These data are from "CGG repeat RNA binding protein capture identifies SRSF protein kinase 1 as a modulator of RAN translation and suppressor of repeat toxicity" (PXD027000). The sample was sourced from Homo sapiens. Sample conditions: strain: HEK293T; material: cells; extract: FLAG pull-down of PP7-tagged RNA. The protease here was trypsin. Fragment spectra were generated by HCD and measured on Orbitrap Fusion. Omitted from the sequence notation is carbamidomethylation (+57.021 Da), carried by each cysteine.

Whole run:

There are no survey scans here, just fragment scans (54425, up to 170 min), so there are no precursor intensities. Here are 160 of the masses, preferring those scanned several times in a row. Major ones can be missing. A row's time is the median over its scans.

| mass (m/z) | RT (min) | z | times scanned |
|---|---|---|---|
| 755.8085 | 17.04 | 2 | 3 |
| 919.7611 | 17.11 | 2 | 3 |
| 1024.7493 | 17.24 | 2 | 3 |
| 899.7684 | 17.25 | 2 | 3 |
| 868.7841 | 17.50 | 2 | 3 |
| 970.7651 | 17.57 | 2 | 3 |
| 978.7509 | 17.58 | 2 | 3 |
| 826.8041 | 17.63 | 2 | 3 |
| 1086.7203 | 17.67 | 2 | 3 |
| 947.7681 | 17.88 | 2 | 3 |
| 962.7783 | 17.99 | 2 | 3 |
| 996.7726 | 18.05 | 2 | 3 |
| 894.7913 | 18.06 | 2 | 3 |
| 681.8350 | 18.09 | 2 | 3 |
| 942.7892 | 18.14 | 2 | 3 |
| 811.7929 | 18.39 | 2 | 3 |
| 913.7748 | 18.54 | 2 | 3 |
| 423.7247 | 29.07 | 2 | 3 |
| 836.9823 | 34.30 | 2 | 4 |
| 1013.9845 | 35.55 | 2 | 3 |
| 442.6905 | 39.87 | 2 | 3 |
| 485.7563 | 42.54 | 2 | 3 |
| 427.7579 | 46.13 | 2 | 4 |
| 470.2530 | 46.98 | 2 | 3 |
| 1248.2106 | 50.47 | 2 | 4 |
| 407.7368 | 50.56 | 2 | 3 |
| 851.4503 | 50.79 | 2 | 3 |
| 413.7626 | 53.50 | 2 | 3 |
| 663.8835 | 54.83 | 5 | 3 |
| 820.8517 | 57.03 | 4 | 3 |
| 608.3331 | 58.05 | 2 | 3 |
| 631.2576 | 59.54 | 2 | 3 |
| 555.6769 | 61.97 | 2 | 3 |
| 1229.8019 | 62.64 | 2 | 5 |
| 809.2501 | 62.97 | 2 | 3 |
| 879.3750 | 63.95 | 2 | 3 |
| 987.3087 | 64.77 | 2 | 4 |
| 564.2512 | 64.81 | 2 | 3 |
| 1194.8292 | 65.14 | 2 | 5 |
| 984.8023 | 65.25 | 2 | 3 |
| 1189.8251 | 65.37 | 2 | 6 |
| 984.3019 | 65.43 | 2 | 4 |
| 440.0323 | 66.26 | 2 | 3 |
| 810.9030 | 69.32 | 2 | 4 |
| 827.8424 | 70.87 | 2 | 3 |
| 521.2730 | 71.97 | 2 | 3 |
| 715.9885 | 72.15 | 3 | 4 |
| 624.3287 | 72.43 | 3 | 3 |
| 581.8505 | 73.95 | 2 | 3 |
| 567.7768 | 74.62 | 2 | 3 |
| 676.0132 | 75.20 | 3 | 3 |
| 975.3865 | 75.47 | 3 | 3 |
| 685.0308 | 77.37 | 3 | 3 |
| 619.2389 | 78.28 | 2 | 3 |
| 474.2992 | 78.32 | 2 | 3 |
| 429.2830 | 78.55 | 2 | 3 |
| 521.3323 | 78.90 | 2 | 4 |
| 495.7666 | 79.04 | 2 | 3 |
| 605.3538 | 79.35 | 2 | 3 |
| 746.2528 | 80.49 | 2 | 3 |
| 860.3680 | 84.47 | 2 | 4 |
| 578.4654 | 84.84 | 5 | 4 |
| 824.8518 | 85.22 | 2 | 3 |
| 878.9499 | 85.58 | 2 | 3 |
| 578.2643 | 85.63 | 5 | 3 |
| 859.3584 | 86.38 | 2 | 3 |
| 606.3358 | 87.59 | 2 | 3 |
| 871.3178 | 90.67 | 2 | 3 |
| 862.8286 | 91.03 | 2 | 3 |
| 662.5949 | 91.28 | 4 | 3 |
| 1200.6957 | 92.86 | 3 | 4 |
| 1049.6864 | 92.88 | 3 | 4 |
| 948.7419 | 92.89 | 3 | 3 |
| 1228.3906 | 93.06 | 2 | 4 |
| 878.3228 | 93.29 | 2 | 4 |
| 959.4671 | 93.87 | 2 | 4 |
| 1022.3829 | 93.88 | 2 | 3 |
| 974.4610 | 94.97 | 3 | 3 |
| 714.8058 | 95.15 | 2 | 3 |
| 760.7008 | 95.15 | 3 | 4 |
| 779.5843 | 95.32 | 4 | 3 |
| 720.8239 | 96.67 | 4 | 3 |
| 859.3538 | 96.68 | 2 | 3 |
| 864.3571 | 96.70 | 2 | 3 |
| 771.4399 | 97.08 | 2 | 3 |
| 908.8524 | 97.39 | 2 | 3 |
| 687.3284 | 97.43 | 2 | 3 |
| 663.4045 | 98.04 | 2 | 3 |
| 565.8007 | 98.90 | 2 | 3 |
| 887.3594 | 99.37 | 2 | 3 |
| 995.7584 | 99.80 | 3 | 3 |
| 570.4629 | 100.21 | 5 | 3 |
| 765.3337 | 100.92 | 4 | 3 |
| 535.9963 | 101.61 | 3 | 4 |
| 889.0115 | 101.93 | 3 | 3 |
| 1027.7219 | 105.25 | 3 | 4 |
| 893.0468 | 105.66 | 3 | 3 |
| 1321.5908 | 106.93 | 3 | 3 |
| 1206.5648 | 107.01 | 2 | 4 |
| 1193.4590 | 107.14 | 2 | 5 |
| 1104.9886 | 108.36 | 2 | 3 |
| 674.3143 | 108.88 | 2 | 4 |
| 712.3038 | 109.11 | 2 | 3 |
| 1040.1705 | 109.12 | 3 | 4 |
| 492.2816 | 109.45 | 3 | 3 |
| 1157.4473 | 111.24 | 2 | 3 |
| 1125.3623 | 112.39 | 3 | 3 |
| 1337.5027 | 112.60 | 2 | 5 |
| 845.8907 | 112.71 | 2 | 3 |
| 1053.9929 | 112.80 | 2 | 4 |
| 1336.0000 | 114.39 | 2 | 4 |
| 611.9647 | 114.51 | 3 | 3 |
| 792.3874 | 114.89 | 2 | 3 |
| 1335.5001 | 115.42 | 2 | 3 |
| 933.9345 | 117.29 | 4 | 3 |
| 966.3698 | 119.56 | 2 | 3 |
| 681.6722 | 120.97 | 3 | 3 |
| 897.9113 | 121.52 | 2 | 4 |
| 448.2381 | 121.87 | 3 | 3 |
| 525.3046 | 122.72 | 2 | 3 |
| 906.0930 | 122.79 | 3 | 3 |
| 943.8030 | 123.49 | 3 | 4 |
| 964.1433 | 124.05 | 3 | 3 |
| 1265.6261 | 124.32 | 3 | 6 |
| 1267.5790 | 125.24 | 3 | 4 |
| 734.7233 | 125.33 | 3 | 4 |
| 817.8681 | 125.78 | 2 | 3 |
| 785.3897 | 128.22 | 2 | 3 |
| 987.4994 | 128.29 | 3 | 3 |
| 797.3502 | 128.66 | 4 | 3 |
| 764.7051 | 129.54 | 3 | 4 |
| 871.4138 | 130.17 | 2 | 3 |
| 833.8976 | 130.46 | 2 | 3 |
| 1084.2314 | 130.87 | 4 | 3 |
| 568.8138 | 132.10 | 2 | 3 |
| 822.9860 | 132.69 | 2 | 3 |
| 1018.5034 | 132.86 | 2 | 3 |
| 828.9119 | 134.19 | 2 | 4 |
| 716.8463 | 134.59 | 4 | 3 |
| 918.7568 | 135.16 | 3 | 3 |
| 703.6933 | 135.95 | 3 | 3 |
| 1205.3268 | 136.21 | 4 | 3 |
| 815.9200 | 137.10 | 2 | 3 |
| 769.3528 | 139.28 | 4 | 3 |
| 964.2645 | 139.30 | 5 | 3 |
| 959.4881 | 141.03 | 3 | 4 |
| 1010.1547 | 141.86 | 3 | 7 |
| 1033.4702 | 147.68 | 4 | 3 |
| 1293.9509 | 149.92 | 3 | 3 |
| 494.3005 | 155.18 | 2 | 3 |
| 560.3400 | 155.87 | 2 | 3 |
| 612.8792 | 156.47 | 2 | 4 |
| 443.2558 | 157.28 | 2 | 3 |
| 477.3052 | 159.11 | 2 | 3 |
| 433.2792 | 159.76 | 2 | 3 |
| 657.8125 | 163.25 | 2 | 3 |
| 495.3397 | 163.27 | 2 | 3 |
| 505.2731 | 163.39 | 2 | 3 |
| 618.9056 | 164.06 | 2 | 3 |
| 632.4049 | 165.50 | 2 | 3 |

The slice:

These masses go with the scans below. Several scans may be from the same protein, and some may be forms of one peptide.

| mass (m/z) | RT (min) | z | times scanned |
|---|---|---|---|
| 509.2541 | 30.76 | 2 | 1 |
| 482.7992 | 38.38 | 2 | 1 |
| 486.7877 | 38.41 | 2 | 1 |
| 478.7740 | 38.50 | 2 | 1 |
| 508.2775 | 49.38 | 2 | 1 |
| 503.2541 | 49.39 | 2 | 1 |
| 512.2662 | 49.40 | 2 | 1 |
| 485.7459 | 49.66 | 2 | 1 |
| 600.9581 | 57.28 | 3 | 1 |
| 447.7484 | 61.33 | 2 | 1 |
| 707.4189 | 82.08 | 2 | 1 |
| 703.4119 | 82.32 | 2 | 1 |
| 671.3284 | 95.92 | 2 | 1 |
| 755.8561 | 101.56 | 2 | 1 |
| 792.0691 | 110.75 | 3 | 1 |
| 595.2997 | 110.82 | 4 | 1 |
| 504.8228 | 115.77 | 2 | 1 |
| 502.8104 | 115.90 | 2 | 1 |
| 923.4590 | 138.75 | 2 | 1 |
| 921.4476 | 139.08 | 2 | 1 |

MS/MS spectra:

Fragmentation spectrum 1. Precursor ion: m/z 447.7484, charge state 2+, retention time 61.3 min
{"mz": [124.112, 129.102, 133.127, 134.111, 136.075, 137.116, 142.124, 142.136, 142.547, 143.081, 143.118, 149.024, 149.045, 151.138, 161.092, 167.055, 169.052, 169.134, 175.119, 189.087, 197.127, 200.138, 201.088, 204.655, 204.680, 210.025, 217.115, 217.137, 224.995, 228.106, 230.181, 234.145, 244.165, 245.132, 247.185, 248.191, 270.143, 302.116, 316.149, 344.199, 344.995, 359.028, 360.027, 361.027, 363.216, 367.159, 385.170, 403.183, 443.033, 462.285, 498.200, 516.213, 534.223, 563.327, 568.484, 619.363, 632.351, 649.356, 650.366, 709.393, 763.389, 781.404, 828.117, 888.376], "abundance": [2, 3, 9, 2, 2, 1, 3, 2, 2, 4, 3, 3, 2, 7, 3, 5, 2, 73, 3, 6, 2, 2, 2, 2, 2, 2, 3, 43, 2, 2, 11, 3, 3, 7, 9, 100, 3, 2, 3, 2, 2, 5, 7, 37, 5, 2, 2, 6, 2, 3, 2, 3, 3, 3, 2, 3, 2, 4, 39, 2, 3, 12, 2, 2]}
Top candidate: LMSTVDPK(+4)
Confidence: 99%
Protein: Serine/arginine-rich splicing factor 11 (SRSF11, Q05519)
Peak annotations: 151.14 [y1], 248.19 [y2], 363.22 [y3], 462.29 [y4], 563.33 [y5], 650.37 [y6], 781.40 [y7], 245.13 [b2], 133.13 [y1-H2O], 134.11 [y1-NH3], 230.18 [y2-H2O], 632.35 [y6-H2O], 763.39 [y7-H2O], 217.14 [a2], 161.09 [ST-CO internal], 189.09 [ST internal], 316.15 [TVD internal], 403.18 [STVD internal]

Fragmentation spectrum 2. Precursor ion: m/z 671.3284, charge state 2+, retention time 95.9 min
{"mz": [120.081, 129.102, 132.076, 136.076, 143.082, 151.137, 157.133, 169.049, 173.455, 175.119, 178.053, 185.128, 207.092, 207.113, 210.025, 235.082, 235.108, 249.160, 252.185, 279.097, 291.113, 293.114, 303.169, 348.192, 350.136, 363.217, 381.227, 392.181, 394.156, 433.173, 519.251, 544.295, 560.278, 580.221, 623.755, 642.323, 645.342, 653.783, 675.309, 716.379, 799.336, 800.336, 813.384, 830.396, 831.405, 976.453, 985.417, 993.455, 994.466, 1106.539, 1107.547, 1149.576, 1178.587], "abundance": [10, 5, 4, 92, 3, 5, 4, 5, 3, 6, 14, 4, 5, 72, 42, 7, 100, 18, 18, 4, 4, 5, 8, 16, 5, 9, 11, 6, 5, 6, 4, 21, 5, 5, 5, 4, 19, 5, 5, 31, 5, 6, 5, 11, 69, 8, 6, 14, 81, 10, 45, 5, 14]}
Top candidate: YALYDATYETK(+4)
Confidence: 99%
Protein: Cofilin-1 (CFL1, P23528) (or a close relative)
Peak annotations: 151.14 [y1], 252.19 [y2], 381.23 [y3], 544.30 [y4], 645.34 [y5], 716.38 [y6], 831.41 [y7], 994.47 [y8], 1107.55 [y9], 1178.59 [y10], 235.11 [b2], 348.19 [b3], 363.22 [y3-H2O], 813.38 [y7-H2O], 976.45 [y8-H2O], 207.11 [a2], 157.13 [AL-CO internal], 185.13 [AL internal], 279.10 [YD internal], 293.11 [YE internal], 350.14 [YDA internal], 392.18 [LYD internal], 136.08 [Y immonium]

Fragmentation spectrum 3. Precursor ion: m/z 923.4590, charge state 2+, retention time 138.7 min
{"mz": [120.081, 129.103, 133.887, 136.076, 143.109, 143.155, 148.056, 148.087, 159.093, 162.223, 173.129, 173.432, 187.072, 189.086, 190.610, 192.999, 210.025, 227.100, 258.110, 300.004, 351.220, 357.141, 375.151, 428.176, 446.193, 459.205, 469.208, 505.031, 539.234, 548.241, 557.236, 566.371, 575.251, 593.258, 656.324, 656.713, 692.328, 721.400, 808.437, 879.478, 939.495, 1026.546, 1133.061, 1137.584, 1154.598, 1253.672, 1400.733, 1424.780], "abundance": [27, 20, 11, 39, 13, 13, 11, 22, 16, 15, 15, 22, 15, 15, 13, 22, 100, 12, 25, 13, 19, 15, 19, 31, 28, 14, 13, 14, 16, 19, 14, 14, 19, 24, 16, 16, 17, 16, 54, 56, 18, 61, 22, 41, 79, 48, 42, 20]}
Top candidate: STGEAFVQFASQEIAEK(+4)
Confidence: 99%
Protein: Heterogeneous nuclear ribonucleoprotein H (HNRNPH1, P31943) (or a close relative)
Peak annotations: 351.22 [y3], 721.40 [y6], 808.44 [y7], 879.48 [y8], 1026.55 [y9], 1154.60 [y10], 1253.67 [y11], 1400.73 [y12], 189.09 [b2], 375.15 [b4], 446.19 [b5], 593.26 [b6], 692.33 [b7], 1137.58 [y10-NH3], 357.14 [b4-H2O], 428.18 [b5-H2O], 575.25 [b6-H2O], 187.07 [GE internal], 258.11 [QE internal], 120.08 [F immonium]

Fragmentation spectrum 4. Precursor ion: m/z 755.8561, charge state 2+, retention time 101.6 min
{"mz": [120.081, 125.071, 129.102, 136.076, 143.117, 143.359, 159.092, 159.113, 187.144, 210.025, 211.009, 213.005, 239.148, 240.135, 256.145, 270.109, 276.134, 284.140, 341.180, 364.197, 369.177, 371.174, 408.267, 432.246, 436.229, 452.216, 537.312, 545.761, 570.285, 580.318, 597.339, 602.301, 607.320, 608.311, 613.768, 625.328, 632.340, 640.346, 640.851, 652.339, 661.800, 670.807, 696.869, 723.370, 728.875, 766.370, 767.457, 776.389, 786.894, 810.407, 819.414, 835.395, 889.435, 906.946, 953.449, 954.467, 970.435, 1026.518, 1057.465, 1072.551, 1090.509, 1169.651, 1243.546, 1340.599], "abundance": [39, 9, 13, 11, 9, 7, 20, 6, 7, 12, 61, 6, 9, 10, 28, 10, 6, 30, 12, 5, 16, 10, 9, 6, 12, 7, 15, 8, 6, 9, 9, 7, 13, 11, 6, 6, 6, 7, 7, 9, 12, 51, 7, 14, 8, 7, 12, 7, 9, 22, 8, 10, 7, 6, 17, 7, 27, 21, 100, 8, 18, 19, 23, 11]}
Top candidate: GLPWSCSADEVQR(+6)
Confidence: 99%
Protein: Heterogeneous nuclear ribonucleoprotein H (HNRNPH1, P31943)
Peak annotations: 408.27 [y3], 537.31 [y4], 652.34 [y5], 723.37 [y6], 810.41 [y7], 970.44 [y8], 1057.47 [y9], 1243.55 [y10], 1340.60 [y11], 670.81 [y11²⁺], 613.77 [y10-NH3²⁺], 661.80 [y11-H2O²⁺], 436.23 [b4-H2O], 143.12 [a2], 371.17 [PWS internal], 159.09 [W immonium]

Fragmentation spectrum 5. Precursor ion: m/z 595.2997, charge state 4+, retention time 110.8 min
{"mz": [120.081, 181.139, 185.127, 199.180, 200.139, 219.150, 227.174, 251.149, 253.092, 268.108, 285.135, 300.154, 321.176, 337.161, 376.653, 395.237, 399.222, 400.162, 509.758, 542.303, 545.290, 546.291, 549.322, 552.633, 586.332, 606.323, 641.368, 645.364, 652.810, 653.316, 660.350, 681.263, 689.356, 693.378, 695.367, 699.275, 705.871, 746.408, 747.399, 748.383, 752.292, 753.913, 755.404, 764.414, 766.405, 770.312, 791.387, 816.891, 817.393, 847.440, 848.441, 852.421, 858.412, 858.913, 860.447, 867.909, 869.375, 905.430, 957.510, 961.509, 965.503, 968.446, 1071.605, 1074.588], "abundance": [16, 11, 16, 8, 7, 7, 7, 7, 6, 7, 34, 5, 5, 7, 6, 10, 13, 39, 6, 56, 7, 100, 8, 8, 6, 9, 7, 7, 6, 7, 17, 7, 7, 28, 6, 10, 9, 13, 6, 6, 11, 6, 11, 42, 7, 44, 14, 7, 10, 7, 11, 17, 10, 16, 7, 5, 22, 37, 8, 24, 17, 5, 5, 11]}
Top candidate: FHDPDSAVVAQHLTNTVFVDR(+10)
Confidence: 99%
Protein: Serine/arginine-rich splicing factor 11 (SRSF11, Q05519)
Peak annotations: 185.13 [y1], 300.15 [y2], 399.22 [y3], 546.29 [y4], 645.36 [y5], 746.41 [y6], 860.45 [y7], 961.51 [y8], 1074.59 [y9], 606.32 [y10²⁺], 705.87 [y12²⁺], 755.40 [y13²⁺], 660.35 [y18³⁺], 285.14 [b2], 400.16 [b3], 699.28 [b6], 770.31 [b7], 869.38 [b8], 968.45 [b9], 652.81 [b12²⁺], 816.89 [b15²⁺], 681.26 [b6-H2O], 752.29 [b7-H2O], 376.65 [b7-H2O²⁺], 858.41 [b16-H2O²⁺], 858.91 [b16-NH3²⁺], 251.15 [HL internal], 253.09 [HD internal], 337.16 [AQH internal], 120.08 [F immonium], 653.32 [b12²⁺ iso1], 817.39 [b15²⁺ iso1]

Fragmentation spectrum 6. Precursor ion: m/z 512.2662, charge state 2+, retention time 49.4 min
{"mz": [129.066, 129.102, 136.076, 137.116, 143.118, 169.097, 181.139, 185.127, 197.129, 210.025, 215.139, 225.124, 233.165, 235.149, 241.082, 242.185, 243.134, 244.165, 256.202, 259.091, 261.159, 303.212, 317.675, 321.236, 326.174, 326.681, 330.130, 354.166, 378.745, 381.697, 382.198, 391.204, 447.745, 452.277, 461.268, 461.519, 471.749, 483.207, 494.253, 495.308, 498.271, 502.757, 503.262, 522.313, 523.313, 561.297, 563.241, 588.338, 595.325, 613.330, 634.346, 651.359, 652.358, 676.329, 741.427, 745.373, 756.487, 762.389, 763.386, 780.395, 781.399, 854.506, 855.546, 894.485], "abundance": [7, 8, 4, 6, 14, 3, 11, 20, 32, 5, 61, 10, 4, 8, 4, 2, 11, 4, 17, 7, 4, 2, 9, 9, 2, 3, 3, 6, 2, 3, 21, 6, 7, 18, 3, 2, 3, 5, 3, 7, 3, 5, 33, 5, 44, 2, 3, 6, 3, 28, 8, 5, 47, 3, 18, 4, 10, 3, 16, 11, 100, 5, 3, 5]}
Top candidate: EIEEAMK(+8)R(+10)
Confidence: 99%
Protein: Serine/arginine-rich splicing factor 11 (SRSF11, Q05519)
Peak annotations: 185.13 [y1], 321.24 [y2], 452.28 [y3], 523.31 [y4], 652.36 [y5], 326.68 [y5²⁺], 781.40 [y6], 391.20 [y6²⁺], 894.49 [y7], 447.75 [y7²⁺], 243.13 [b2], 634.35 [y5-H2O], 317.68 [y5-H2O²⁺], 763.39 [y6-H2O], 382.20 [y6-H2O²⁺], 225.12 [b2-H2O], 354.17 [b3-H2O], 483.21 [b4-H2O], 215.14 [a2], 503.26 [parent-H2O²⁺], 241.08 [EE-H2O internal], 259.09 [EE internal], 330.13 [EEA internal]

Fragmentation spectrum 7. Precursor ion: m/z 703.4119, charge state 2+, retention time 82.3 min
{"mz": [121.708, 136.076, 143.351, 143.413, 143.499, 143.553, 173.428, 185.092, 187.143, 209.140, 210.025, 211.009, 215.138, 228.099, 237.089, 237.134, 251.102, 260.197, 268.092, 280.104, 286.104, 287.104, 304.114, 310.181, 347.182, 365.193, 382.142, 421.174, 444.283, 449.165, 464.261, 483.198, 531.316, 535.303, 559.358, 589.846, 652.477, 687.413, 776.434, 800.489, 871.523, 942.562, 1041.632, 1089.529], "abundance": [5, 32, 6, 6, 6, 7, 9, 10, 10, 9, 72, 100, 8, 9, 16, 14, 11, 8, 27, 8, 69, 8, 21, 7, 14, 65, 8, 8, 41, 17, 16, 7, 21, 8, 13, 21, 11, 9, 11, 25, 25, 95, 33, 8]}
Top candidate: LNHVAAGLVSPSLK
Confidence: 99%
Protein: Serine/arginine-rich splicing factor 11 (SRSF11, Q05519)
Peak annotations: 260.20 [y2], 444.28 [y4], 531.32 [y5], 800.49 [y8], 871.52 [y9], 942.56 [y10], 1041.63 [y11], 589.85 [y12²⁺], 365.19 [b3], 464.26 [b4], 535.30 [b5], 776.43 [b8], 347.18 [b3-H2O], 185.09 [SP internal], 209.14 [HV-CO internal], 237.13 [HV internal]

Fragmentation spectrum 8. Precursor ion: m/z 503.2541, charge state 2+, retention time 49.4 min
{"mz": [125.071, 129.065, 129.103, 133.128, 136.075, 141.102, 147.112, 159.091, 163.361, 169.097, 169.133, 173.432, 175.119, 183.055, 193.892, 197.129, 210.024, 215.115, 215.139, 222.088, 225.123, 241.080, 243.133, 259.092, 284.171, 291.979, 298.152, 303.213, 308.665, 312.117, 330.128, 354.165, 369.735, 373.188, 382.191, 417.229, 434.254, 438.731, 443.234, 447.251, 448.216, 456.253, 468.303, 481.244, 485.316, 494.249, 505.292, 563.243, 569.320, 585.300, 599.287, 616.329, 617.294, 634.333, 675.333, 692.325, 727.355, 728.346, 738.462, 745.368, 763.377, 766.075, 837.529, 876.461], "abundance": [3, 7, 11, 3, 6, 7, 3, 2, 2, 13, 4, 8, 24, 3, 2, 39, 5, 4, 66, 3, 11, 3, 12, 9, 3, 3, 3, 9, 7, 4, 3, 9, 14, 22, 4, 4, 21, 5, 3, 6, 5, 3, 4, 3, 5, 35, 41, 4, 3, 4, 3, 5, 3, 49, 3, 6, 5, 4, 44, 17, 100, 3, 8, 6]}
Relative to scan 6, this peptide measures about 18.02 Da lighter. Shared peaks include that scan's b2. Shifted by that mass: scan 6's y2 to 303.21, y3 to 434.25, y4 to 505.29, y5 to 634.33, y6 to 763.38.
Top candidate: EIEEAMKR
Confidence: 99%
Protein: Serine/arginine-rich splicing factor 11 (SRSF11, Q05519)
Peak annotations: 175.12 [y1], 303.21 [y2], 434.25 [y3], 505.29 [y4], 634.33 [y5], 763.38 [y6], 382.19 [y6²⁺], 876.46 [y7], 438.73 [y7²⁺], 243.13 [b2], 417.23 [y3-NH3], 308.67 [y5-H2O²⁺], 745.37 [y6-H2O], 373.19 [y6-H2O²⁺], 225.12 [b2-H2O], 354.17 [b3-H2O], 215.14 [a2], 494.25 [parent-H2O²⁺], 241.08 [EE-H2O internal], 259.09 [EE internal], 312.12 [EEA-H2O internal], 330.13 [EEA internal]

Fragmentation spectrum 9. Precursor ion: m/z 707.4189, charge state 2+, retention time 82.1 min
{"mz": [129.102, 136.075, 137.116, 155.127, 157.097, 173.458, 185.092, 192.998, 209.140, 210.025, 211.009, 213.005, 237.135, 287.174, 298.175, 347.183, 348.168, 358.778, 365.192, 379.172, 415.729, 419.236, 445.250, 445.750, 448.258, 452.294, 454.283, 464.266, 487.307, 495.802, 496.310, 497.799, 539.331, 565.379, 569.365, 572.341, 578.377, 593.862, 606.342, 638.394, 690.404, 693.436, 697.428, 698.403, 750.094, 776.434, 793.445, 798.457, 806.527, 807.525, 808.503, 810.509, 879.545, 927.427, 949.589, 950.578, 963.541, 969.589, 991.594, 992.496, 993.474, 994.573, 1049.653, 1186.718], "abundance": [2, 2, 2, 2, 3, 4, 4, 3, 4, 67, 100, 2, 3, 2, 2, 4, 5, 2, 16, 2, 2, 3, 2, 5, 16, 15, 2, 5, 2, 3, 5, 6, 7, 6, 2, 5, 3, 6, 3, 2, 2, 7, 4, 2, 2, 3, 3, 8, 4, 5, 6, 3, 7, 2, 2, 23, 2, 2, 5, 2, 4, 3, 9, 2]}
Relative to scan 7, this peptide measures about 8.01 Da heavier. Shared peaks include that scan's b3, b4 and b8. Shifted by that mass: scan 7's y4 to 452.29, y5 to 539.33, y8 to 808.50, y9 to 879.55, y10 to 950.58.
Top candidate: LNHVAAGLVSPSLK(+8)
Confidence: 99%
Protein: Serine/arginine-rich splicing factor 11 (SRSF11, Q05519)
Peak annotations: 155.13 [y1], 452.29 [y4], 539.33 [y5], 638.39 [y6], 808.50 [y8], 879.55 [y9], 950.58 [y10], 1049.65 [y11], 1186.72 [y12], 593.86 [y12²⁺], 365.19 [b3], 464.27 [b4], 606.34 [b6], 776.43 [b8], 137.12 [y1-H2O], 347.18 [b3-H2O], 348.17 [b3-NH3], 698.40 [parent-H2O²⁺], 298.18 [PSL internal]

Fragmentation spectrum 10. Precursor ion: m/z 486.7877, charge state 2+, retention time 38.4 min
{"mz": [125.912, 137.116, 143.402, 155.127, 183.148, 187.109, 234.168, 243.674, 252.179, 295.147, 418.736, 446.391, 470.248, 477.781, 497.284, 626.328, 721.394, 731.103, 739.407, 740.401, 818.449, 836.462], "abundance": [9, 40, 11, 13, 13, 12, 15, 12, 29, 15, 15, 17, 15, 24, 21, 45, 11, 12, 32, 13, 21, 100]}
Top candidate: K(+8)PIETGSPK(+8)
Confidence: 99%
Protein: Serine/arginine-rich splicing factor 11 (SRSF11, Q05519)
Peak annotations: 155.13 [y1], 252.18 [y2], 497.28 [y5], 626.33 [y6], 739.41 [y7], 836.46 [y8], 418.74 [y8²⁺], 234.17 [b2], 721.39 [b7], 818.45 [b8], 137.12 [y1-H2O], 477.78 [parent-H2O²⁺]

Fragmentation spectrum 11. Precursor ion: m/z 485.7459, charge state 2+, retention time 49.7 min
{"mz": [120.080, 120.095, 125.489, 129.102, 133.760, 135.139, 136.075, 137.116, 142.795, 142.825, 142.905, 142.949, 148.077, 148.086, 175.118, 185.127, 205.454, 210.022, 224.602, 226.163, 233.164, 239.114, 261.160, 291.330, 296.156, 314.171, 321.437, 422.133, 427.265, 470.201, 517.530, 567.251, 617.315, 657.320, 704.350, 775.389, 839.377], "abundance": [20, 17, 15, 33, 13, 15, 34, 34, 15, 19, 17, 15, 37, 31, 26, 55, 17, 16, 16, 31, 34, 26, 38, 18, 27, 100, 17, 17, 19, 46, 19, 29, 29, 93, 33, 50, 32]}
Top candidate: LFR(+10)DDER(+10)
Confidence: 95%
Protein: Splicing factor, suppressor of white-apricot homolog (SFSWAP, Q12872)
Peak annotations: 185.13 [y1], 314.17 [y2], 261.16 [b2], 427.27 [b3], 657.32 [b5], 296.16 [y2-H2O], 839.38 [y6-H2O], 233.16 [a2], 120.08 [F immonium]

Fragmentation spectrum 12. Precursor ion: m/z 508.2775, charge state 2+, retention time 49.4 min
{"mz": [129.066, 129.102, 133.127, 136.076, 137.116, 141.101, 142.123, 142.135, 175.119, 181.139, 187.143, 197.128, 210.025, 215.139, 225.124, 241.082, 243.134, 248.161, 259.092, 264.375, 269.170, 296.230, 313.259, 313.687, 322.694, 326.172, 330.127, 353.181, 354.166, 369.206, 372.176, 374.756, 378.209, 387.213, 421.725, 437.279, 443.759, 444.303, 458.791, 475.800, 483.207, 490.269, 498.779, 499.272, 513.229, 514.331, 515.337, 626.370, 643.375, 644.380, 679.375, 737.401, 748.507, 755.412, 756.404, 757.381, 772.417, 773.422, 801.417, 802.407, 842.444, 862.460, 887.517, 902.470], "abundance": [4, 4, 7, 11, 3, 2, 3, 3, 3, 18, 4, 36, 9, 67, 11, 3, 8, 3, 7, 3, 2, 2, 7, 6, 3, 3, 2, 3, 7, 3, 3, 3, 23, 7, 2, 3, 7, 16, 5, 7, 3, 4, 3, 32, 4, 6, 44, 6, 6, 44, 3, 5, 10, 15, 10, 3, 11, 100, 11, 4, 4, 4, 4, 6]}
Compared with scan 8, the neutral mass is about 10.05 Da heavier. Shared peaks include scan 8's b2. Shifted by that mass: scan 8's y2 to 313.26, y3 to 444.30, y4 to 515.34, y5 to 644.38, y6 to 773.42.
Top candidate: EIEEAMK(+4)R(+6)
Confidence: 99%
Protein: Serine/arginine-rich splicing factor 11 (SRSF11, Q05519)
Peak annotations: 181.14 [y1], 313.26 [y2], 444.30 [y3], 515.34 [y4], 644.38 [y5], 322.69 [y5²⁺], 773.42 [y6], 387.21 [y6²⁺], 443.76 [y7²⁺], 243.13 [b2], 372.18 [b3], 296.23 [y2-NH3], 626.37 [y5-H2O], 313.69 [y5-H2O²⁺], 755.41 [y6-H2O], 756.40 [y6-NH3], 378.21 [y6-H2O²⁺], 225.12 [b2-H2O], 354.17 [b3-H2O], 483.21 [b4-H2O], 215.14 [a2], 499.27 [parent-H2O²⁺], 241.08 [EE-H2O internal], 259.09 [EE internal], 330.13 [EEA internal]

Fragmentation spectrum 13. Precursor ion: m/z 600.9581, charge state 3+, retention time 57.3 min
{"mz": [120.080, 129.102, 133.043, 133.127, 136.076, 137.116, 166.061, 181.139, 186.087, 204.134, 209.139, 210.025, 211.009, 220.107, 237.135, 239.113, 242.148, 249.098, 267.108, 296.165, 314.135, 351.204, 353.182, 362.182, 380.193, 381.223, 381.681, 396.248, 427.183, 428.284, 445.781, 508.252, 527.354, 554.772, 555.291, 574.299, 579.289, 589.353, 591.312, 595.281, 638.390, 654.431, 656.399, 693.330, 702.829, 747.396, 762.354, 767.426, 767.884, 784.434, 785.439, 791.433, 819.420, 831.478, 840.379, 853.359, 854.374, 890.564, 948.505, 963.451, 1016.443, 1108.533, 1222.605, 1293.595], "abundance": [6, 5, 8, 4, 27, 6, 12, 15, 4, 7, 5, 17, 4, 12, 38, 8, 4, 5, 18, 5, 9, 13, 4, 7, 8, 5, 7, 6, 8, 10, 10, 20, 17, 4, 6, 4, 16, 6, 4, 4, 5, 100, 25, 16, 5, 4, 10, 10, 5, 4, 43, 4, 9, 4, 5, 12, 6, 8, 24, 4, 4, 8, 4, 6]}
Top candidate: HELQANCYEEVK(+4)DR(+6)
Confidence: 99%
Protein: Cofilin-1 (CFL1, P23528)
Peak annotations: 181.14 [y1], 296.17 [y2], 428.28 [y3], 527.35 [y4], 656.40 [y5], 785.44 [y6], 948.51 [y7], 1108.53 [y8], 554.77 [y8²⁺], 1293.60 [y10], 767.88 [y12²⁺], 267.11 [b2], 380.19 [b3], 508.25 [b4], 579.29 [b5], 693.33 [b6], 853.36 [b7], 427.18 [b7²⁺], 638.39 [y5-H2O], 767.43 [y6-H2O], 702.83 [y11-NH3²⁺], 249.10 [b2-H2O], 362.18 [b3-H2O], 239.11 [a2], 595.28 [parent-NH3³⁺], 186.09 [AN internal], 242.15 [LQ internal], 133.04 [C(cam) immonium], 136.08 [Y immonium]

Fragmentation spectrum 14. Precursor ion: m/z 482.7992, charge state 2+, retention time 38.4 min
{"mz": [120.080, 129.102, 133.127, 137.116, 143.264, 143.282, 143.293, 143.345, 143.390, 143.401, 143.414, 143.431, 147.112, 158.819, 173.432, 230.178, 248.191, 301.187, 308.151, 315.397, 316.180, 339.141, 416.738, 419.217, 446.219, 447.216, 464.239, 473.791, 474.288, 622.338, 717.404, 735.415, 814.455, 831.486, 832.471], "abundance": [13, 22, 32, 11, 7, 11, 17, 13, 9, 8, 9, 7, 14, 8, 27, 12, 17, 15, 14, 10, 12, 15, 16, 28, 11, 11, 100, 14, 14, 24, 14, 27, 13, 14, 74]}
Top candidate: K(+4)PIETGSPK(+4)
Confidence: 99%
Protein: Serine/arginine-rich splicing factor 11 (SRSF11, Q05519)
Peak annotations: 248.19 [y2], 622.34 [y6], 735.42 [y7], 832.47 [y8], 416.74 [y8²⁺], 230.18 [b2], 717.40 [b7], 814.46 [b8], 133.13 [y1-H2O], 473.79 [parent-H2O²⁺], 474.29 [parent-NH3²⁺]

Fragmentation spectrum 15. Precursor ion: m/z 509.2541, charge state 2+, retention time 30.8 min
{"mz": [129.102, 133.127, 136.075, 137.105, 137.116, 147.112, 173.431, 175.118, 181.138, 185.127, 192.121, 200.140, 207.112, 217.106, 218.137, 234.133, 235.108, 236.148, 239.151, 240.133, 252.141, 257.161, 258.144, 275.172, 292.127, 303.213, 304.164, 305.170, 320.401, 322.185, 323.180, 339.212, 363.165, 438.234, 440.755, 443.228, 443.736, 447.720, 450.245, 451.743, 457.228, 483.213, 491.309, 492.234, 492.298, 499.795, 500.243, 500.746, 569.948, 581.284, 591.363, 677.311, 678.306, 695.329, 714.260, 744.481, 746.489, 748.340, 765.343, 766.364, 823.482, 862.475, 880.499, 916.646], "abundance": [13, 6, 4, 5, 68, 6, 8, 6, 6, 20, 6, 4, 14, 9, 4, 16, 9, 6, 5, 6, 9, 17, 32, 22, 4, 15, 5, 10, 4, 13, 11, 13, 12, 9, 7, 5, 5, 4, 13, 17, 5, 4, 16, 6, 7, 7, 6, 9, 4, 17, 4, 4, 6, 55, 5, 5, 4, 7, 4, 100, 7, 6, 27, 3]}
Top candidate: DK(+8)ANMQHR(+10)
Confidence: 99%
Protein: Heterogeneous nuclear ribonucleoprotein H (HNRNPH1, P31943) (or a close relative)
Peak annotations: 185.13 [y1], 322.19 [y2], 450.25 [y3], 581.28 [y4], 695.33 [y5], 766.36 [y6], 451.74 [y7²⁺], 252.14 [b2], 323.18 [b3], 443.23 [y7-NH3²⁺], 234.13 [b2-H2O], 305.17 [b3-H2O], 678.31 [b6-H2O]

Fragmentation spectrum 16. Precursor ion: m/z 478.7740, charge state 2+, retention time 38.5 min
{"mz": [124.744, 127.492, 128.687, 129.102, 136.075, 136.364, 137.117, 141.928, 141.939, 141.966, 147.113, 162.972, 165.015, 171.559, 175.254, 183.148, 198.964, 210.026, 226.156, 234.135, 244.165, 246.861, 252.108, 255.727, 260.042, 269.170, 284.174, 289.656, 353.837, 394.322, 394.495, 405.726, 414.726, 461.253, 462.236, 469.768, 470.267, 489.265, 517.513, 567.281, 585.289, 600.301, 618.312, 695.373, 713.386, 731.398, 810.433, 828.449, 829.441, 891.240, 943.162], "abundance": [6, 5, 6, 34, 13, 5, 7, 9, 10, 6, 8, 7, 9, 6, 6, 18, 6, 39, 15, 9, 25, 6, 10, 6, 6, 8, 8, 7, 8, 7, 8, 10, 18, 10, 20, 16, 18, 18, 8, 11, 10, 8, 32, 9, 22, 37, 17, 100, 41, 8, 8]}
Top candidate: KPIETGSPK
Confidence: 99%
Protein: Serine/arginine-rich splicing factor 11 (SRSF11, Q05519)
Peak annotations: 147.11 [y1], 244.17 [y2], 489.27 [y5], 618.31 [y6], 731.40 [y7], 828.45 [y8], 414.73 [y8²⁺], 226.16 [b2], 713.39 [b7], 810.43 [b8], 405.73 [b8²⁺], 129.10 [y1-H2O], 600.30 [y6-H2O], 695.37 [b7-H2O], 469.77 [parent-H2O²⁺], 470.27 [parent-NH3²⁺], 585.29 [PIETGS internal]

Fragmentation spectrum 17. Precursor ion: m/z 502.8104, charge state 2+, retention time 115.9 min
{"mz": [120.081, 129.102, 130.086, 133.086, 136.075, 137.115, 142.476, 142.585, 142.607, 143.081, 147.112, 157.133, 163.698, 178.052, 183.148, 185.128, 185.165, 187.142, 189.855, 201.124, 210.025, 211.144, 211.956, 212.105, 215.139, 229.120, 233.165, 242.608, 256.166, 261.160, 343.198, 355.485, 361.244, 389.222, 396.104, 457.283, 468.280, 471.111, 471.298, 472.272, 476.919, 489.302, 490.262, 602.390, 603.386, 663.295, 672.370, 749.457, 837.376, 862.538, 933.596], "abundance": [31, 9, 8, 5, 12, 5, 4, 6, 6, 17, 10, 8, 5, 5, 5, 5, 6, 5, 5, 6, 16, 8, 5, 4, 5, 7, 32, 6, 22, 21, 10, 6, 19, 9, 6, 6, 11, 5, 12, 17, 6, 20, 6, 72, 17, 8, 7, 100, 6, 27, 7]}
Top candidate: AALFLQTLK
Confidence: 99%
Protein: Splicing factor, suppressor of white-apricot homolog (SFSWAP, Q12872)
Peak annotations: 147.11 [y1], 361.24 [y3], 489.30 [y4], 602.39 [y5], 749.46 [y6], 862.54 [y7], 143.08 [b2], 256.17 [b3], 129.10 [y1-H2O], 130.09 [y1-NH3], 472.27 [y4-NH3], 157.13 [AL-CO internal], 185.13 [AL internal], 187.14 [TL-CO internal], 215.14 [TL internal], 233.17 [LF-CO internal], 261.16 [LF internal], 343.20 [LQT internal], 490.26 [FLQT internal], 120.08 [F immonium]

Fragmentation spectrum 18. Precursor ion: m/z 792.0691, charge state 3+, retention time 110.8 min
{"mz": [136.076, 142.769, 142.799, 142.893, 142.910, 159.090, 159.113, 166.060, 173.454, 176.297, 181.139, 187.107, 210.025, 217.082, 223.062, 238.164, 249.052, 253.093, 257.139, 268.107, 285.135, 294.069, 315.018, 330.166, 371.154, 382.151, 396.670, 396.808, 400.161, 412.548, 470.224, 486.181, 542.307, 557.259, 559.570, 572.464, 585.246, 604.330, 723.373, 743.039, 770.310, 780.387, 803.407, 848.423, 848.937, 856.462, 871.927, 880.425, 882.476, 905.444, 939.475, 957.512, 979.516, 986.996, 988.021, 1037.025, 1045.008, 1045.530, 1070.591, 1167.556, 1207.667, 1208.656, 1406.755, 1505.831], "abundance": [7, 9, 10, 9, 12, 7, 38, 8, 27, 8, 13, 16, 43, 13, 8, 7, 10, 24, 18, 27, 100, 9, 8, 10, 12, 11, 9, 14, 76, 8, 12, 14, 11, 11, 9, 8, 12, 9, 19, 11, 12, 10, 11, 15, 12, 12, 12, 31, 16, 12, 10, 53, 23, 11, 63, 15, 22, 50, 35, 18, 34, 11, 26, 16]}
Relative to scan 5, this peptide measures about 3.98 Da lighter. Shared peaks include that scan's b2, b3 and b7. Moved by the same mass: that scan's y1 to 181.14, y4 to 542.31, y7 to 856.46, y8 to 957.51, y9 to 1070.59.
Top candidate: FHDPDSAVVAQHLTNTVFVDR(+6)
Confidence: 99%
Protein: Serine/arginine-rich splicing factor 11 (SRSF11, Q05519)
Peak annotations: 181.14 [y1], 542.31 [y4], 856.46 [y7], 957.51 [y8], 1070.59 [y9], 1207.67 [y10], 604.33 [y10²⁺], 1406.76 [y12], 1505.83 [y13], 988.02 [y18²⁺], 1045.53 [y19²⁺], 285.14 [b2], 400.16 [b3], 770.31 [b7], 1167.56 [b11], 979.52 [y18-NH3²⁺], 1037.03 [y19-NH3²⁺], 382.15 [b3-H2O], 257.14 [a2], 253.09 [HD internal], 371.15 [PDSA internal], 470.22 [PDSAV internal]

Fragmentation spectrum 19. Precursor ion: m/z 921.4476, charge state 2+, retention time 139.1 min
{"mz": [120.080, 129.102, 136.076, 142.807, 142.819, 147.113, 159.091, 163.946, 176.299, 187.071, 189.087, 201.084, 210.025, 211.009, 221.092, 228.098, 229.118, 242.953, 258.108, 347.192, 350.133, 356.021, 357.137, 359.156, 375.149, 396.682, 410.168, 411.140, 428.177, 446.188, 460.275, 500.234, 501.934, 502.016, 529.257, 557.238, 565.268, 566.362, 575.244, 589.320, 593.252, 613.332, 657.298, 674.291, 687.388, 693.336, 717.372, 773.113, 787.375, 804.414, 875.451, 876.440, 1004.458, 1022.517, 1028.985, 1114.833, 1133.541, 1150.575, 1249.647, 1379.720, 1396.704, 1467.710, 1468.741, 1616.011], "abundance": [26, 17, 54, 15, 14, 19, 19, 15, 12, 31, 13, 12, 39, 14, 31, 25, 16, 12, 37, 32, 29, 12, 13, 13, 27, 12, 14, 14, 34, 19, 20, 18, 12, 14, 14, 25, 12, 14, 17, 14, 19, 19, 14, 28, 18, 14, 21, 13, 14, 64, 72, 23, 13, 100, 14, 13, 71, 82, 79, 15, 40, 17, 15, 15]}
Compared with scan 3, the neutral mass is about 4.02 Da lighter. The peaks in common include that scan's b2, b4, b5 and b6. Moved by the same mass: that scan's y3 to 347.19, y6 to 717.37, y7 to 804.41, y8 to 875.45, y9 to 1022.52.
Top candidate: STGEAFVQFASQEIAEK
Confidence: 99%
Protein: Heterogeneous nuclear ribonucleoprotein H (HNRNPH1, P31943) (or a close relative)
Peak annotations: 147.11 [y1], 347.19 [y3], 460.28 [y4], 589.32 [y5], 717.37 [y6], 804.41 [y7], 875.45 [y8], 1022.52 [y9], 1150.58 [y10], 1249.65 [y11], 1396.70 [y12], 189.09 [b2], 375.15 [b4], 446.19 [b5], 593.25 [b6], 129.10 [y1-H2O], 787.38 [y7-NH3], 1133.54 [y10-NH3], 228.10 [b3-H2O], 357.14 [b4-H2O], 428.18 [b5-H2O], 575.24 [b6-H2O], 187.07 [GE internal], 258.11 [QE internal], 359.16 [TGEA internal], 120.08 [F immonium]

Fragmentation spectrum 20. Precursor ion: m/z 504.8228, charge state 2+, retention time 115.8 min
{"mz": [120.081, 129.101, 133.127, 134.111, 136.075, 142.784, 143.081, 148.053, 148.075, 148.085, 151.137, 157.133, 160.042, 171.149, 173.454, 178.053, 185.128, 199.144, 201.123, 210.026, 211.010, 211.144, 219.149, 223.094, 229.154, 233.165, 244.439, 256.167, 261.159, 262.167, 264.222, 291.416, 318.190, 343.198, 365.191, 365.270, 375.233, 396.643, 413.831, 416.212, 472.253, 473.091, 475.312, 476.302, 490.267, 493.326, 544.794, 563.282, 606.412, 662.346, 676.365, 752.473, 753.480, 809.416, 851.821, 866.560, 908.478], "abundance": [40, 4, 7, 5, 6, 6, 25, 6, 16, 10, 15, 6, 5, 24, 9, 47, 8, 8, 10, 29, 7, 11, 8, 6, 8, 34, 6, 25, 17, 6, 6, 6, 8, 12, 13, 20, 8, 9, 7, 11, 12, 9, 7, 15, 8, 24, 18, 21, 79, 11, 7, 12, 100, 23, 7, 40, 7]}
Compared with scan 17, this peptide measures about 4.02 Da heavier. The peaks in common include that scan's b2 and b3. Shifted by that mass: that scan's y1 to 151.14, y3 to 365.27, y4 to 493.33, y5 to 606.41, y6 to 753.48.
Top candidate: AALFLQTLK(+4)
Confidence: 99%
Protein: Splicing factor, suppressor of white-apricot homolog (SFSWAP, Q12872)
Peak annotations: 151.14 [y1], 264.22 [y2], 365.27 [y3], 493.33 [y4], 606.41 [y5], 753.48 [y6], 866.56 [y7], 143.08 [b2], 256.17 [b3], 133.13 [y1-H2O], 134.11 [y1-NH3], 475.31 [y4-H2O], 476.30 [y4-NH3], 157.13 [AL-CO internal], 185.13 [AL internal], 233.17 [LF-CO internal], 261.16 [LF internal], 343.20 [LQT internal], 490.27 [FLQT internal], 120.08 [F immonium]

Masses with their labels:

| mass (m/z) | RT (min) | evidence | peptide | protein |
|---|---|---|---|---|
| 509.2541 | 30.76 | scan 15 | DK(+8)ANMQHR(+10) | HNRNPH1 (or a close relative) |
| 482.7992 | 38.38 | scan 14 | K(+4)PIETGSPK(+4) | SRSF11 |
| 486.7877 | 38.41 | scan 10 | K(+8)PIETGSPK(+8) | SRSF11 |
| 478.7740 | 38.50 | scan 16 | KPIETGSPK | SRSF11 |
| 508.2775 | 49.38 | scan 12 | EIEEAMK(+4)R(+6) | SRSF11 |
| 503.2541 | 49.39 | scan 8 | EIEEAMKR | SRSF11 |
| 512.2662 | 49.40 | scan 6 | EIEEAMK(+8)R(+10) | SRSF11 |
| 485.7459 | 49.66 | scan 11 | LFR(+10)DDER(+10) | SFSWAP |
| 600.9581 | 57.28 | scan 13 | HELQANCYEEVK(+4)DR(+6) | CFL1 |
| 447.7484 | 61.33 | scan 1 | LMSTVDPK(+4) | SRSF11 |
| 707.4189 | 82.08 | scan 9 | LNHVAAGLVSPSLK(+8) | SRSF11 |
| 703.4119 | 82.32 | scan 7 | LNHVAAGLVSPSLK | SRSF11 |
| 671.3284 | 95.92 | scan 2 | YALYDATYETK(+4) | CFL1 (or a close relative) |
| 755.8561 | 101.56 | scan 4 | GLPWSCSADEVQR(+6) | HNRNPH1 |
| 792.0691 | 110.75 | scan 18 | FHDPDSAVVAQHLTNTVFVDR(+6) | SRSF11 |
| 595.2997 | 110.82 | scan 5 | FHDPDSAVVAQHLTNTVFVDR(+10) | SRSF11 |
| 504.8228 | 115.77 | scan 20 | AALFLQTLK(+4) | SFSWAP |
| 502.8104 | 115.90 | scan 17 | AALFLQTLK | SFSWAP |
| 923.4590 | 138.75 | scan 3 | STGEAFVQFASQEIAEK(+4) | HNRNPH1 (or a close relative) |
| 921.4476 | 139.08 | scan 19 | STGEAFVQFASQEIAEK | HNRNPH1 (or a close relative) |

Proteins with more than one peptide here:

- Scans 1, 5, 6, 7, 8, 9, 10, 12, 14, 16 and 18: 5 peptides of Serine/arginine-rich splicing factor 11 (SRSF11, Q05519). These scans cover residues 83-103, 190-211, 218-225 and 443-451 of its 484 residues.
- Scans 2 and 13: 2 peptides of Cofilin-1 (CFL1, P23528). These scans cover residues 82-92 and 133-146 of its 166 residues. 1 of the peptides could also come from a close relative.
- Scans 3, 4, 15 and 19: 3 peptides of Heterogeneous nuclear ribonucleoprotein H (HNRNPH1, P31943). These scans cover residues 17-29, 151-167 and 348-355 of its 449 residues. 2 of the peptides could also come from a close relative.
- Scans 11, 17 and 20: 2 peptides of Splicing factor, suppressor of white-apricot homolog (SFSWAP, Q12872). These scans cover residues 44-50 and 687-695 of its 951 residues.